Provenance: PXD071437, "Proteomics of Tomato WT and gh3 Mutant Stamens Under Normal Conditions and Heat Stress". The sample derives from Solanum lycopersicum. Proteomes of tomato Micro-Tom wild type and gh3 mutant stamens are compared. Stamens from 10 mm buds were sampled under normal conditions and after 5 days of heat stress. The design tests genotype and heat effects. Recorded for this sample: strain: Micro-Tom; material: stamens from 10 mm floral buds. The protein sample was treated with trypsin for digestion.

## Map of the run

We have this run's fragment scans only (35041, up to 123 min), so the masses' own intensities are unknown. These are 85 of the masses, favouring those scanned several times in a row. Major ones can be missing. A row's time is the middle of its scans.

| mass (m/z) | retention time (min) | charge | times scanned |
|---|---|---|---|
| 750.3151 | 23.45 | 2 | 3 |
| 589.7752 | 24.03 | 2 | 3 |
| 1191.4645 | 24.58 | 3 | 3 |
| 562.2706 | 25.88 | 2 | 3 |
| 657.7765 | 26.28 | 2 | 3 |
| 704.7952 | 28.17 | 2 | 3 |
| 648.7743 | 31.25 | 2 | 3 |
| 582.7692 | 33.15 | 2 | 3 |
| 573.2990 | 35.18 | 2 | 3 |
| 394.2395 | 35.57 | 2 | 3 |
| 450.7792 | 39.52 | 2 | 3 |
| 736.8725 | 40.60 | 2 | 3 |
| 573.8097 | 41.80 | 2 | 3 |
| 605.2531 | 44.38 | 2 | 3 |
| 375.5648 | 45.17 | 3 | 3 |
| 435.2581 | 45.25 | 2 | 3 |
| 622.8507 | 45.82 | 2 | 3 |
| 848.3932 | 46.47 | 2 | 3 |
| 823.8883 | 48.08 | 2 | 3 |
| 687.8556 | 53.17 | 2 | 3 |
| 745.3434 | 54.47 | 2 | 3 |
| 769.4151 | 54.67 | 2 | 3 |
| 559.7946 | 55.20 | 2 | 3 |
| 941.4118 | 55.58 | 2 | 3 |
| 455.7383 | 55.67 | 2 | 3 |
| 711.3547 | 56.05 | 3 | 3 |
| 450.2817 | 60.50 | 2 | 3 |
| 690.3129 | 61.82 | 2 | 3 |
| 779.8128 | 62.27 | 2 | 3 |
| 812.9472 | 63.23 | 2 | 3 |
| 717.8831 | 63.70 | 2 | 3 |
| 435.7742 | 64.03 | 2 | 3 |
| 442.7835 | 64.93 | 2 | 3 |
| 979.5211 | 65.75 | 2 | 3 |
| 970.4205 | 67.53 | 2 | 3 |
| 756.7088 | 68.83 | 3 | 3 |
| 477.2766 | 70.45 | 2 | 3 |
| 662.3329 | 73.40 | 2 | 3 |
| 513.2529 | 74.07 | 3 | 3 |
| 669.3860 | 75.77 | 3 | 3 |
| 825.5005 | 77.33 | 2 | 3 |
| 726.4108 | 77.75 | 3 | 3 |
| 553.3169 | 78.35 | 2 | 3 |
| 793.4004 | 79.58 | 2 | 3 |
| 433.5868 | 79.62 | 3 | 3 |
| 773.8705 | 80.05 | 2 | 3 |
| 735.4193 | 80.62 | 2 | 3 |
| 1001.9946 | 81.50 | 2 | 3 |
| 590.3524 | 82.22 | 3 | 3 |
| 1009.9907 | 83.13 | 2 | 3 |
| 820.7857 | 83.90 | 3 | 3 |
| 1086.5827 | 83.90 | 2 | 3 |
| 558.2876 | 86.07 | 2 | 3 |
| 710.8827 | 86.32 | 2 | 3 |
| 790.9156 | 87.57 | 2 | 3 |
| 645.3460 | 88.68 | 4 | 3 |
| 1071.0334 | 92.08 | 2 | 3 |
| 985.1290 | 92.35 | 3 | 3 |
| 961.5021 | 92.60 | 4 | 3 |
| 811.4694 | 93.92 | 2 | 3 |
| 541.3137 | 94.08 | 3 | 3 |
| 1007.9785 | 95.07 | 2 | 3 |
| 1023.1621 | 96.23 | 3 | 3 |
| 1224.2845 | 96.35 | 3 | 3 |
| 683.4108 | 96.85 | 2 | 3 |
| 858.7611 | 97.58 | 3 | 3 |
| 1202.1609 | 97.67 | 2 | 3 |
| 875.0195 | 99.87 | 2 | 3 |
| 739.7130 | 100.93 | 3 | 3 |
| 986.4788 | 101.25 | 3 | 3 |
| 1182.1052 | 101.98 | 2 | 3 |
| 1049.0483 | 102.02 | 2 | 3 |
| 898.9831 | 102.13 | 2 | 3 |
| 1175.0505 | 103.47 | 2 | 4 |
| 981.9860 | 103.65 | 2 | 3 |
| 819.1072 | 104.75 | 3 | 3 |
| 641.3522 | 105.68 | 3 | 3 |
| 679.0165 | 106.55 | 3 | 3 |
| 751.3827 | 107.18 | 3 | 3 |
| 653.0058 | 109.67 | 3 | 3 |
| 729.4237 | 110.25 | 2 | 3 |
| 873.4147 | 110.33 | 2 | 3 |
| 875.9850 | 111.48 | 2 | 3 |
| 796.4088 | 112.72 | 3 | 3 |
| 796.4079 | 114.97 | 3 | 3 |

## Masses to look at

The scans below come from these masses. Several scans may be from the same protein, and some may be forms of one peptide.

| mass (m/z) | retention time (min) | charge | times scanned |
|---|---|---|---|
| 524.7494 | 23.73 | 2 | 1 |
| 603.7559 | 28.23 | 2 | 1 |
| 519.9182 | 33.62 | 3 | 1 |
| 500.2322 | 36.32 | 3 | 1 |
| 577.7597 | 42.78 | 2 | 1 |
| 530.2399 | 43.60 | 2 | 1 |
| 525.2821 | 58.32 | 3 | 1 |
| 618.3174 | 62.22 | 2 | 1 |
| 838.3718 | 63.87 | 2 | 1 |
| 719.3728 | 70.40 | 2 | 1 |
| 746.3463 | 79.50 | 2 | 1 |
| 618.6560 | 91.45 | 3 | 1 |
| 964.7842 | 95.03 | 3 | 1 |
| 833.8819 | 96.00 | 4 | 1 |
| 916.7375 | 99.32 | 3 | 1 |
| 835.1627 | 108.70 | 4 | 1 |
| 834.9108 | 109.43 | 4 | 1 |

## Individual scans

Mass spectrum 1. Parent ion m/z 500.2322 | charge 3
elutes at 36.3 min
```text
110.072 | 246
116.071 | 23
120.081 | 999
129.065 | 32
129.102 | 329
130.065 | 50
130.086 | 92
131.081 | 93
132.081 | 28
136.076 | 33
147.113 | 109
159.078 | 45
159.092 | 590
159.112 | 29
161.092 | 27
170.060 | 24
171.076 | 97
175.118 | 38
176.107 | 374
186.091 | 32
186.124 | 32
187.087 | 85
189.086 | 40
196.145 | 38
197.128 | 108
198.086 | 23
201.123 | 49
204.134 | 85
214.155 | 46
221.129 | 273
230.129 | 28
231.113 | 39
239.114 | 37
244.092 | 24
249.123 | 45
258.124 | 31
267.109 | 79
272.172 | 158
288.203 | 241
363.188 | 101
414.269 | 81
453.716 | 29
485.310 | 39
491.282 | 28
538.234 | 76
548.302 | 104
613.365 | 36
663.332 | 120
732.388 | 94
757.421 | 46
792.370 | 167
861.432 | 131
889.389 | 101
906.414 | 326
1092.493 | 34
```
Annotated peaks:
y1 +K 147.113
y3 +SE 363.188
y4 +K 491.282
y5 +G 548.302
y6 +D 663.332
y7 +E 792.370
y8 +N 906.414
y8++ 453.716
y9 +W 1092.493
b2 +FT 249.123
y1-H2O 129.102
y1-NH3 130.086
y8-NH3 889.389
y9-NH3++ 538.234
b2-H2O 231.113
a2 221.129
int SA-CO 131.081
int SA 159.078
int TS-CO 161.092
int TS-H2O 171.076
int GK 186.124
int TS 189.086
int AW-CO 230.129
int NE 244.092
int AW 258.124
immonium F 120.081
immonium W 159.092
Interpretation: FTSAWNEDGKSEK
Confidence: confident

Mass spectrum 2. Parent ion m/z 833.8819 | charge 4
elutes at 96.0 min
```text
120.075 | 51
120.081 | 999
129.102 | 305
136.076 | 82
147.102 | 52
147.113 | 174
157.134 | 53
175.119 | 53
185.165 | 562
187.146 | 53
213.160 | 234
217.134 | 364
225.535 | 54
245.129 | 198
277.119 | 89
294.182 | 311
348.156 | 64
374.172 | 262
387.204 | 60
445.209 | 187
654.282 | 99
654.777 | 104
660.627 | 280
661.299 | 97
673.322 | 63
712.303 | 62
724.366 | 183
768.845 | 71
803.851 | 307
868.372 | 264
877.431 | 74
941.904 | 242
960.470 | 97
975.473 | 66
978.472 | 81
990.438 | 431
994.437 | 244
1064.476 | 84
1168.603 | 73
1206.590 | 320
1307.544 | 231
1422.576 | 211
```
Annotated peaks:
y1 +K 147.113
y2 +F 294.182
y6 724.366
y8 +HN 975.473
y11 +GC[+57.0215]D 1307.544
y11++ 654.282
y12 +D 1422.576
y14++ +AI 803.851
y15++ +E 868.372
y16++ +F 941.904
y17++ +P 990.438
y17+++ 660.627
b2 +LV 213.160
b7 877.431
b8 +T 978.472
b10 +ID 1206.590
y1-H2O 129.102
b8-H2O 960.470
a2 185.165
int FP-CO 217.134
int FP 245.129
int FE 277.119
int FEA 348.156
int PFE 374.172
int PFEA 445.209
int PFEAID 673.322
immonium F 120.081
immonium Y 136.076
Interpretation: LVDEKYETIDFPFEAIDGC[+57.0215]DHNGPFEFK
Confidence: confident

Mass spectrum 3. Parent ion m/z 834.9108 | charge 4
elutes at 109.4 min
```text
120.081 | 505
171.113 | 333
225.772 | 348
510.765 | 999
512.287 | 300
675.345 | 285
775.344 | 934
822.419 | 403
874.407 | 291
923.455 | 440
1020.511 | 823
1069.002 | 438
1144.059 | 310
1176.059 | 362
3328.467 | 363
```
Annotated peaks:
y4 512.287
y5 +Y 675.345
y6 +F 822.419
y7 +T 923.455
y8 +P 1020.511
y8++ 510.765
b2 +IG 171.113
b8 775.344
immonium F 120.081
Interpretation: IGSESSVDLVTIAQAM[+15.9949]HWFDLPTFYEHVK
Confidence: fairly confident

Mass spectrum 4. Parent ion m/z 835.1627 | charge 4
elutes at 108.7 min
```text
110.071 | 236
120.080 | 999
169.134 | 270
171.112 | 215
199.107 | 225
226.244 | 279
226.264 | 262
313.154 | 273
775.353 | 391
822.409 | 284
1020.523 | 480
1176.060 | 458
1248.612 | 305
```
Annotated peaks:
y6 822.409
y8 +PT 1020.523
y10 +DL 1248.612
b2 +IG 171.112
b8 775.353
int PT 199.107
immonium H 110.071
immonium F 120.080
Interpretation: IGSESSVDLVTIAQAM[+15.9949]HWFDLPTFYEHVK selected as M+1
Confidence: tentative

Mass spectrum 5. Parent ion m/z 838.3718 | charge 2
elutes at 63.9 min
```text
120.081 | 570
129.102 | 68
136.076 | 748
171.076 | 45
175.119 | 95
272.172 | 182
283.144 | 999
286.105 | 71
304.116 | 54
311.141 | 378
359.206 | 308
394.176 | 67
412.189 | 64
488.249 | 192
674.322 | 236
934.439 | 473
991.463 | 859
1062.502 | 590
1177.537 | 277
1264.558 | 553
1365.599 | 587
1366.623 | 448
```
Annotated peaks:
y1 +R 175.119
y2 +P 272.172
y3 +S 359.206
y4 +E 488.249
y5 +W 674.322
y7 +PY 934.439
y8 +G 991.463
y9 +A 1062.502
y10 +D 1177.537
y11 +S 1264.558
y12 +T 1365.599
b2 +FY 311.141
b3 +T 412.189
b3-H2O 394.176
a2 283.144
int TSD-H2O 286.105
int TSD 304.116
immonium F 120.081
immonium Y 136.076
Interpretation: FYTSDAGPYWESPR
Confidence: confident

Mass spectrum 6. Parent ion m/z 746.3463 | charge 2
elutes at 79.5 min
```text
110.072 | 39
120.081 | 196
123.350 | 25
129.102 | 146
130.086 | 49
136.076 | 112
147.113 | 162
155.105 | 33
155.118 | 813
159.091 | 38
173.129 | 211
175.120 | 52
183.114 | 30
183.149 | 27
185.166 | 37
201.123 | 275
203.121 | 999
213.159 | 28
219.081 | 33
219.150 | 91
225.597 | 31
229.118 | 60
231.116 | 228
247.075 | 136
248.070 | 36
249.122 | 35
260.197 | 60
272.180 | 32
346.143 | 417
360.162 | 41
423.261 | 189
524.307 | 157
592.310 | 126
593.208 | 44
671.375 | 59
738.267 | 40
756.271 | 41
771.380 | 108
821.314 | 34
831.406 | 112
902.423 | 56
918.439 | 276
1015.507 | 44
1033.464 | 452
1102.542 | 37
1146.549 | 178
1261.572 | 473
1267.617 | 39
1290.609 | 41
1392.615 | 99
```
Annotated peaks:
y1 +K 147.113
y2 +L 260.197
y3 +Y 423.261
y4 +T 524.307
y5 +F 671.375
y6 +C[+57.0215] 831.406
y7 +S 918.439
y8 +D 1033.464
y9 +L 1146.549
y10 +D 1261.572
y11 +M 1392.615
b2 +VM 231.116
b3 +D 346.143
b7 821.314
y1-H2O 129.102
y1-NH3 130.086
a2 203.121
int DL-CO 201.123
int MD-CO 219.081
int DL 229.118
int MD 247.075
int SC[+57.0215] 248.070
int FT 249.122
immonium F 120.081
immonium Y 136.076
Interpretation: VMDLDSC[+57.0215]FTYLK
Confidence: confident

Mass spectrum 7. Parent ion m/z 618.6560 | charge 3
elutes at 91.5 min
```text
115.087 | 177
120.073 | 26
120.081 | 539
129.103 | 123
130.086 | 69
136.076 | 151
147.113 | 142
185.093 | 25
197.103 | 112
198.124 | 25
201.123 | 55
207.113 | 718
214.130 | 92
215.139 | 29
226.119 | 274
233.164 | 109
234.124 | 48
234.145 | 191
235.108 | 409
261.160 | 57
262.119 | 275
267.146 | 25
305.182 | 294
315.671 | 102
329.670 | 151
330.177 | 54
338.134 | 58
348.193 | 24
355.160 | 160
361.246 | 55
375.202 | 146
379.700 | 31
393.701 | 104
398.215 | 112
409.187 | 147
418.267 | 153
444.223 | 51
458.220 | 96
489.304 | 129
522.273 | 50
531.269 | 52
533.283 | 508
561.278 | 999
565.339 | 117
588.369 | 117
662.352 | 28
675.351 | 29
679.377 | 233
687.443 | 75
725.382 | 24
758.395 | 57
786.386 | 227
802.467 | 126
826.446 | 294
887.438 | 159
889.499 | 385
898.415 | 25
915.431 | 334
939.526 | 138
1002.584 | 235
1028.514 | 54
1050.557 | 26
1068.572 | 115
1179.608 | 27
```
Annotated peaks:
y1 +K 147.113
y2 +S 234.145
y3 +A 305.182
y4 +I 418.267
y5 +F 565.339
y6 +N 679.377
y7 +F 826.446
y8 +L 939.526
y9 +E 1068.572
b2 +GR 214.130
b4 +PS 398.215
b5 +Y 561.278
b6++ +P 329.670
b7 +Q 786.386
b7++ 393.701
b8 +E 915.431
b8++ 458.220
b9 +L 1028.514
y1-H2O 129.103
y1-NH3 130.086
y4-NH3++ 201.123
y6-NH3 662.352
y9-H2O 1050.557
y10-NH3 1179.608
b2-NH3 197.103
a5 533.283
a7 758.395
a8 887.438
int PS 185.093
int PQ-CO 198.124
int PQ 226.119
int LF-CO 233.164
int FN-CO 234.124
int LF 261.160
int FN 262.119
int PQE 355.160
int LFN 375.202
int FNF 409.187
int LFNF 522.273
immonium F 120.081
immonium Y 136.076
Interpretation: GRPSYPQELFNFIASK
Confidence: confident

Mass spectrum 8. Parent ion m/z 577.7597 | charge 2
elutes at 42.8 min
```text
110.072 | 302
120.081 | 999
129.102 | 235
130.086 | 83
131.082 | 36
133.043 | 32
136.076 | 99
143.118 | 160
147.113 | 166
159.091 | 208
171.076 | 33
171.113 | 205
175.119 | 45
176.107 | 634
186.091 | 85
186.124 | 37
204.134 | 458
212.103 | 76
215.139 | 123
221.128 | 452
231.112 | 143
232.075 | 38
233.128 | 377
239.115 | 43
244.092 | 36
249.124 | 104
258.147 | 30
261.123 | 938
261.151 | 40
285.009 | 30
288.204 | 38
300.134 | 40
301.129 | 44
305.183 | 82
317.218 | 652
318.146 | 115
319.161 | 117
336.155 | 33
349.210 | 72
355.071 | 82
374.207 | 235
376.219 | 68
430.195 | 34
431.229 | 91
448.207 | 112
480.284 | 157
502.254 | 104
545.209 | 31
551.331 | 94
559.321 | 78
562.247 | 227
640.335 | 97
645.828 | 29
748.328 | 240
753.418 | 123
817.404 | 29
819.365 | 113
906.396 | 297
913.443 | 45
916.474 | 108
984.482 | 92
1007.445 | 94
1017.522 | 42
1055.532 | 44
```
Against scan 1, the neutral mass is about 344.17 Da lighter. Shared peaks include that scan's b2 and y1. Moved by the same mass: scan 1's y5 to 204.134 (y2 here), y6 to 319.161 (y3 here), y7 to 448.207 (y4 here), y8 to 562.247 (y5 here), y9 to 748.328 (y6 here).
Annotated peaks:
y1 +K 147.113
y2 +G 204.134
y3 +D 319.161
y4 +E 448.207
y5 +N 562.247
y6 +W 748.328
y7 +A 819.365
y8 +S 906.396
y9 +T 1007.445
b2 +FT 249.124
b3 +S 336.155
y1-H2O 129.102
y1-NH3 130.086
y2-H2O 186.124
y4-H2O 430.195
b2-H2O 231.112
b3-H2O 318.146
a2 221.128
immonium F 120.081
immonium W 159.091
Interpretation: FTSAWNEDGK
Confidence: confident
Probably mixed in: VAAC[+57.0215]LTYATGK, charge 2, m/z 577.80; its peaks: b2 171.113, y3 305.183, y4 376.219, y6 640.335, y7 753.418, y8 913.443, y9 984.482

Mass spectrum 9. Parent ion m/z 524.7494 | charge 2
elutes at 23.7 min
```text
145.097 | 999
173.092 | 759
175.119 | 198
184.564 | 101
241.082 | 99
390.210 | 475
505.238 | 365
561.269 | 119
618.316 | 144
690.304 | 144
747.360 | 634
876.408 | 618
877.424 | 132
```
Annotated peaks:
y1 +R 175.119
y3 +QS 390.210
y4 +D 505.238
y5 +L 618.316
y6 +E 747.360
y7 +E 876.408
b2 +TA 173.092
a2 145.097
Interpretation: TAEELDQSR
Confidence: confident

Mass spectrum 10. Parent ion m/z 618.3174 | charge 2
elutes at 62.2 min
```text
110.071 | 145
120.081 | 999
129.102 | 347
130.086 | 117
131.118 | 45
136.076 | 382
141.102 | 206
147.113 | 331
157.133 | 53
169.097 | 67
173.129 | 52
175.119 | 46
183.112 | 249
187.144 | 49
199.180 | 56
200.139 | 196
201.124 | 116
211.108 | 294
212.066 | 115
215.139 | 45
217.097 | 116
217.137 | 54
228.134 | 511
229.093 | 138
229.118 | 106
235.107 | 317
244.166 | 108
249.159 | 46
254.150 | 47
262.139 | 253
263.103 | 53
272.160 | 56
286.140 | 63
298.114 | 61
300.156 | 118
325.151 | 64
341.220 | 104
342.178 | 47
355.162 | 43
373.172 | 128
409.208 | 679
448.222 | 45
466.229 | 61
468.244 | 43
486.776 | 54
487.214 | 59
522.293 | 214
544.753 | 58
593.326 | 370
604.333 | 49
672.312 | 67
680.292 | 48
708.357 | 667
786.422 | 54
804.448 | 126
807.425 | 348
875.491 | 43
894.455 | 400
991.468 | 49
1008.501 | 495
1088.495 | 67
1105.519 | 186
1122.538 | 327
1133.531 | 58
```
Annotated peaks:
y1 +K 147.113
y2 +D 262.139
y3 +F 409.208
y4 +I 522.293
y5 +A 593.326
y6 +D 708.357
y7 +V 807.425
y8 +S 894.455
y9 +N 1008.501
y10 +N 1122.538
b2 +IN 228.134
b3 +N 342.178
y1-H2O 129.102
y1-NH3 130.086
y9-NH3 991.468
y10-NH3 1105.519
b2-NH3 211.108
b3-NH3 325.151
a2 200.139
int NN 229.093
int FD-CO 235.107
int FD 263.103
int VDA 286.140
int DAI 300.156
int SVDA 373.172
immonium F 120.081
Interpretation: INNSVDAIFDK
Confidence: confident

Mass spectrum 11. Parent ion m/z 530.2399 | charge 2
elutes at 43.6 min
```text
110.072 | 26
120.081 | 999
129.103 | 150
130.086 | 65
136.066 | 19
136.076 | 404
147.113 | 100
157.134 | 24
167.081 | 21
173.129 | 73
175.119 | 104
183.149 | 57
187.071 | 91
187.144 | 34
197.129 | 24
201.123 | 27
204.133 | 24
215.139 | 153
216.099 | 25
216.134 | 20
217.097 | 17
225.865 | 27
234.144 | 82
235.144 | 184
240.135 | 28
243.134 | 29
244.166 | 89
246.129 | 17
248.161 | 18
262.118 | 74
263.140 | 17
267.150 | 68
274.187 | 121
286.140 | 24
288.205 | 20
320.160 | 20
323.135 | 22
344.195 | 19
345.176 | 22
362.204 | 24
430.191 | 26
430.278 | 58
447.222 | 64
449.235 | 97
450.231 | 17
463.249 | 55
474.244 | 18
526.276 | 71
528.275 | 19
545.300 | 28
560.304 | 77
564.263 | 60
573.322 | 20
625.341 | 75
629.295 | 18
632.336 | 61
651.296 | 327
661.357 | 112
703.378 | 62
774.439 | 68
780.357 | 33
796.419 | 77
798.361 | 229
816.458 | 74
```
Annotated peaks:
y1 +K 147.113
y2 +S 234.144
y3 +Q 362.204
y4 +S 449.235
y5 +D 564.263
y6 +S 651.296
y7 +F 798.361
b3 +GGF 262.118
y1-H2O 129.103
y1-NH3 130.086
y2-H2O 216.134
y3-H2O 344.195
y3-NH3 345.176
y7-H2O 780.357
int SQ 216.099
immonium F 120.081
Interpretation: GGFFSDSQSK
Confidence: confident

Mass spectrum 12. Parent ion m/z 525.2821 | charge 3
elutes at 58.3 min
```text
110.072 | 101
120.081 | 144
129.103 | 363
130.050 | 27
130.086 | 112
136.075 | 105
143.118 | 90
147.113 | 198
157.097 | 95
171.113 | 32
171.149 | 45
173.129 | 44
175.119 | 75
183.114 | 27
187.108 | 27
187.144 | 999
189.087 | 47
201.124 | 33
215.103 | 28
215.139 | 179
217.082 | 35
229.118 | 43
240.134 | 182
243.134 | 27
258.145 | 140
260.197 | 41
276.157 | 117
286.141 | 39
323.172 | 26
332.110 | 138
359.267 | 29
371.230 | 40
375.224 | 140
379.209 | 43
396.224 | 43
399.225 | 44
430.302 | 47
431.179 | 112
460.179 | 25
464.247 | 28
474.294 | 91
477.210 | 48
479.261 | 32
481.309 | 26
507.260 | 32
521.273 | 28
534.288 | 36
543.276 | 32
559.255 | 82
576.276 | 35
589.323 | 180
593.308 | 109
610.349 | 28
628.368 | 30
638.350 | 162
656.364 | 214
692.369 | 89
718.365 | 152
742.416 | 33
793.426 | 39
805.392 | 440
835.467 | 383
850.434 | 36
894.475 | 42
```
Annotated peaks:
y1 +K 147.113
y2 +E 276.157
y3 +V 375.224
y4 +V 474.294
y5 +D 589.323
y6 +E 718.365
y7 +S 805.392
b2 +EK 258.145
b5 +GVE 543.276
b6 +L 656.364
y1-H2O 129.103
y1-NH3 130.086
b2-H2O 240.134
b4-H2O 396.224
b6-H2O 638.350
a6 628.368
int GVE 286.141
int SED 332.110
int GVEL 399.225
int SEDV 431.179
Interpretation: EKGVELLSEDVVEK
Confidence: confident

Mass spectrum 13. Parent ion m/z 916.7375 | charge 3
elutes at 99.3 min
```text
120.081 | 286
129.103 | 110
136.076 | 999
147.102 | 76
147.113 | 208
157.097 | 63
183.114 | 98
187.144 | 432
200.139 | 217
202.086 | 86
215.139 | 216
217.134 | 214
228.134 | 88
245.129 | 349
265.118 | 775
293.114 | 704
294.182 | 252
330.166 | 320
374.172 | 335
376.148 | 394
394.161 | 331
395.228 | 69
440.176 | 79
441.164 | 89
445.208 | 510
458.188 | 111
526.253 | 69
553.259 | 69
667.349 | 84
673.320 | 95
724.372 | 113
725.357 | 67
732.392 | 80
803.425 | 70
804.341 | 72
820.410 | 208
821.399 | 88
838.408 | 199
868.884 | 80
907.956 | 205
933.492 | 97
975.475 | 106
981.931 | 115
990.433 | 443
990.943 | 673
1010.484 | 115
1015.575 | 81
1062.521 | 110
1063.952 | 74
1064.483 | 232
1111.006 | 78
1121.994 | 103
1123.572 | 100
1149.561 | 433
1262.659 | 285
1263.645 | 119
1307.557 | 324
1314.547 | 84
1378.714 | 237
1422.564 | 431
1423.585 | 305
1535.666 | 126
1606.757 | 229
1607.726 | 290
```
Against scan 2, this peptide measures about 584.31 Da lighter. Shared peaks include that scan's y1, y2, y6, y8, y11, y12 and y17++. Shifted by that mass: that scan's b8 to 394.161 (b3 here).
Annotated peaks:
y1 +K 147.113
y2 +F 294.182
y5 +PFE 667.349
y6 +G 724.372
y7 +N 838.408
y8 +H 975.475
y11 +GC[+57.0215]D 1307.557
y12 +D 1422.564
y13 +I 1535.666
y17++ 990.433
y18++ +F 1063.952
b2 +YE 293.114
b3 +T 394.161
y1-H2O 129.103
y4-NH3 553.259
y7-H2O 820.410
y7-NH3 821.399
y17-NH3++ 981.931
b3-H2O 376.148
a2 265.118
int TI-CO 187.144
int TI 215.139
int FP-CO 217.134
int FP 245.129
int TID 330.166
int PFE 374.172
int PFEA 445.208
int PFEAID 673.320
immonium F 120.081
immonium Y 136.076
y17++ 13C 990.943
Interpretation: YETIDFPFEAIDGC[+57.0215]DHNGPFEFK
Confidence: confident

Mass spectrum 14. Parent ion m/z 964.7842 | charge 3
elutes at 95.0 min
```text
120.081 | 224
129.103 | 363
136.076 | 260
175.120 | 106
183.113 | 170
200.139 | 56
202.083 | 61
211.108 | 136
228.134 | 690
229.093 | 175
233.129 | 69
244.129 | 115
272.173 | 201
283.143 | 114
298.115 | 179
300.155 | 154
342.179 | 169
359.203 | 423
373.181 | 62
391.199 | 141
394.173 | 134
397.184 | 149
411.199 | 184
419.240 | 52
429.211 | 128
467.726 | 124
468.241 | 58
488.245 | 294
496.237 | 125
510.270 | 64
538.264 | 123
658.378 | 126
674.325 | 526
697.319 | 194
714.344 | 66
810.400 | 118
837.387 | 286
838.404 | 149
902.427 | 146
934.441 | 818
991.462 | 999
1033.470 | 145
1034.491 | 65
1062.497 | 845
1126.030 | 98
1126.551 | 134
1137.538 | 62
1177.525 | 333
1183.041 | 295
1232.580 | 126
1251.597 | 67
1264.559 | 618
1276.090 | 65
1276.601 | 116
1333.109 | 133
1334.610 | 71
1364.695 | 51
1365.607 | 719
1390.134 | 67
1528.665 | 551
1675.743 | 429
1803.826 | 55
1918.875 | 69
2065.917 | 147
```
Compared with scan 5, this peptide measures about 1216.60 Da heavier. Recurring here: that scan's y4, y5, y7, y8, y9, y10, y11 and y12.
Annotated peaks:
y1 +R 175.120
y2 +P 272.173
y3 +S 359.203
y4 +E 488.245
y5 +W 674.325
y6 +Y 837.387
y7 +P 934.441
y7++ 467.726
y8 +G 991.462
y8++ 496.237
y9 +A 1062.497
y10 +D 1177.525
y11 +S 1264.559
y12 +T 1365.607
y13 +Y 1528.665
y14 +F 1675.743
y15 +K 1803.826
y15++ 902.427
y16 +D 1918.875
y17 +F 2065.917
y17++ 1033.470
y20++ +DAI 1183.041
y21++ +V 1232.580
y22++ +S 1276.090
y23++ +N 1333.109
y24++ +N 1390.134
b2 +IN 228.134
b3 +N 342.179
b4 +S 429.211
b7 +VDA 714.344
b12 1364.695
b2-NH3 211.108
b4-H2O 411.199
b5-H2O 510.270
b7-NH3 697.319
b8-NH3 810.400
a2 200.139
int NS 202.083
int NN 229.093
int DK 244.129
int DAI 300.155
int FDK 391.199
int FDKF 538.264
immonium F 120.081
immonium Y 136.076
y22++ 13C 1276.601
Interpretation: INNSVDAIFDKFYTSDAGPYWESPR
Confidence: confident

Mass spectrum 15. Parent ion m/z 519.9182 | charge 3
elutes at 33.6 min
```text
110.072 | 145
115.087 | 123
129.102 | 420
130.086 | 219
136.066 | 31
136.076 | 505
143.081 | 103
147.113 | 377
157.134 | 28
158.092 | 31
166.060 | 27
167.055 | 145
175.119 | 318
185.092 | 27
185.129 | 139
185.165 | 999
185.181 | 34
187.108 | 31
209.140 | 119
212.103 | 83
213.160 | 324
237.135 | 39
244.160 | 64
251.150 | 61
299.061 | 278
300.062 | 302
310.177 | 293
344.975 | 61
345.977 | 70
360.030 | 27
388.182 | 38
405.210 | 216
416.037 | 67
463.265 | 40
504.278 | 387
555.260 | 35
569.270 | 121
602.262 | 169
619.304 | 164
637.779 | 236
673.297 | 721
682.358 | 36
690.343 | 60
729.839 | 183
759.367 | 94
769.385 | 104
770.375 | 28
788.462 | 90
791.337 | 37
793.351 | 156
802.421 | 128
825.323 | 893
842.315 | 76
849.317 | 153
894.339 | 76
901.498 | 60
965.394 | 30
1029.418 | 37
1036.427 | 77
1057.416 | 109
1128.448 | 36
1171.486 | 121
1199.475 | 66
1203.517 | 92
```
Annotated peaks: none
Interpretation: none found

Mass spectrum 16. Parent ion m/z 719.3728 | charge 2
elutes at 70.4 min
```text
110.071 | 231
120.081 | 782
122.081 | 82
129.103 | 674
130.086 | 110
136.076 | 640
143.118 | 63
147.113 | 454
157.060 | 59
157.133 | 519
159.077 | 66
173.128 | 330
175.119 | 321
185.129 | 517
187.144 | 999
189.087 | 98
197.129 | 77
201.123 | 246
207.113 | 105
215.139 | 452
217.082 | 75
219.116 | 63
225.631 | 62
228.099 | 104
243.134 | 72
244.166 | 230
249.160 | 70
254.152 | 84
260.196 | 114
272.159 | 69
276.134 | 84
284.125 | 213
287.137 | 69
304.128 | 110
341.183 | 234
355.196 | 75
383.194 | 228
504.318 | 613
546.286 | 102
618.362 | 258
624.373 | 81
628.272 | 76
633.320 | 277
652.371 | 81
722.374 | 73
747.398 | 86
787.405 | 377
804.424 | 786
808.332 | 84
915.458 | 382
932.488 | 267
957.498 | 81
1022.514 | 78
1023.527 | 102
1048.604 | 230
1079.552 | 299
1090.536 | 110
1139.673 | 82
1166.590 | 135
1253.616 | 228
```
Annotated peaks:
y1 +K 147.113
y2 +L 260.196
y4 +PF 504.318
y5 +N 618.362
y6 +E 747.398
y7 +G 804.424
y8 +Q 932.488
y9 +F 1079.552
y10 +S 1166.590
y11 +S 1253.616
b2 +LA 185.129
b3 +S 272.159
y1-H2O 129.103
y1-NH3 130.086
y7-NH3 787.405
y8-NH3 915.458
b3-H2O 254.152
b4-H2O 341.183
a2 157.133
a3 244.166
int AS 159.077
int FQ 276.134
immonium F 120.081
Interpretation: LASSFQGENPFLK
Confidence: confident

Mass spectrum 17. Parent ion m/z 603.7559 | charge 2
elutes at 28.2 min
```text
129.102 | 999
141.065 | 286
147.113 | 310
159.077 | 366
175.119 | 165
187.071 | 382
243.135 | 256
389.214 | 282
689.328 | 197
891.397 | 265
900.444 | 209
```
Annotated peaks:
y1 +K 147.113
y4 +GAN 389.214
y6 +NW 689.328
y8 +SD 891.397
b2 +AD 187.071
y1-H2O 129.102
a2 159.077
Interpretation: ADESDNWGANK
Confidence: fairly confident

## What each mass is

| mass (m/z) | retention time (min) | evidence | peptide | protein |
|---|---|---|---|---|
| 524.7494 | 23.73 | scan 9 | TAEELDQSR | Uncharacterized protein (A0A3Q7EVT9) |
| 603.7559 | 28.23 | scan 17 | ADESDNWGANK | Uncharacterized protein (A0A3Q7EVT9) |
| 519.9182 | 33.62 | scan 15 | unknown | - |
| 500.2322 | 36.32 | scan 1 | FTSAWNEDGKSEK | Methyltransferase type 11 domain-containing protein (A0A3Q7G067) |
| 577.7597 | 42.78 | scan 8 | FTSAWNEDGK | Methyltransferase type 11 domain-containing protein (A0A3Q7G067) |
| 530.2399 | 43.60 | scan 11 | GGFFSDSQSK | Uncharacterized protein (A0A3Q7EVT9) |
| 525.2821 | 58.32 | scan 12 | EKGVELLSEDVVEK | Methyltransferase type 11 domain-containing protein (A0A3Q7G067) |
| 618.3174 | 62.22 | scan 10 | INNSVDAIFDK | Methyltransferase type 11 domain-containing protein (A0A3Q7G067) |
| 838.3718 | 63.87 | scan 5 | FYTSDAGPYWESPR | Methyltransferase type 11 domain-containing protein (A0A3Q7G067) |
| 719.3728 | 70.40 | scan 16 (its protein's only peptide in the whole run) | LASSFQGENPFLK | Uncharacterized protein (A0A3Q7HVS8) (rests on one peptide) |
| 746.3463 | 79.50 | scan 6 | VMDLDSC[+57.0215]FTYLK | Methyltransferase type 11 domain-containing protein (A0A3Q7G067) |
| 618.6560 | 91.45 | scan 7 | GRPSYPQELFNFIASK | Methyltransferase type 11 domain-containing protein (A0A3Q7G067) |
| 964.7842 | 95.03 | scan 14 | INNSVDAIFDKFYTSDAGPYWESPR | Methyltransferase type 11 domain-containing protein (A0A3Q7G067) |
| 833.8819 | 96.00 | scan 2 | LVDEKYETIDFPFEAIDGC[+57.0215]DHNGPFEFK | Methyltransferase type 11 domain-containing protein (A0A3Q7G067) |
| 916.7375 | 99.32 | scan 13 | YETIDFPFEAIDGC[+57.0215]DHNGPFEFK | Methyltransferase type 11 domain-containing protein (A0A3Q7G067) |
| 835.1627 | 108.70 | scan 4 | IGSESSVDLVTIAQAM[+15.9949]HWFDLPTFYEHVK selected as M+1 (uncertain) | Methyltransferase type 11 domain-containing protein (A0A3Q7G067), if the peptide is right |
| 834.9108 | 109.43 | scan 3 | IGSESSVDLVTIAQAM[+15.9949]HWFDLPTFYEHVK | Methyltransferase type 11 domain-containing protein (A0A3Q7G067) |

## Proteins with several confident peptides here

- Scans 1, 2, 3, 5, 6, 7, 8, 10, 12, 13 and 14: 11 peptides of Methyltransferase type 11 domain-containing protein (LOC101256176, A0A3Q7G067). These scans cover residues 15-30, 95-123, 143-167, 169-196, 200-211 and 221-247 of its 264 residues. Scan 4 may belong here too.
- Scans 9, 11 and 17: 3 peptides of Uncharacterized protein (LOC101256330, A0A3Q7EVT9). These scans cover residues 108-116 and 185-205 of its 422 residues.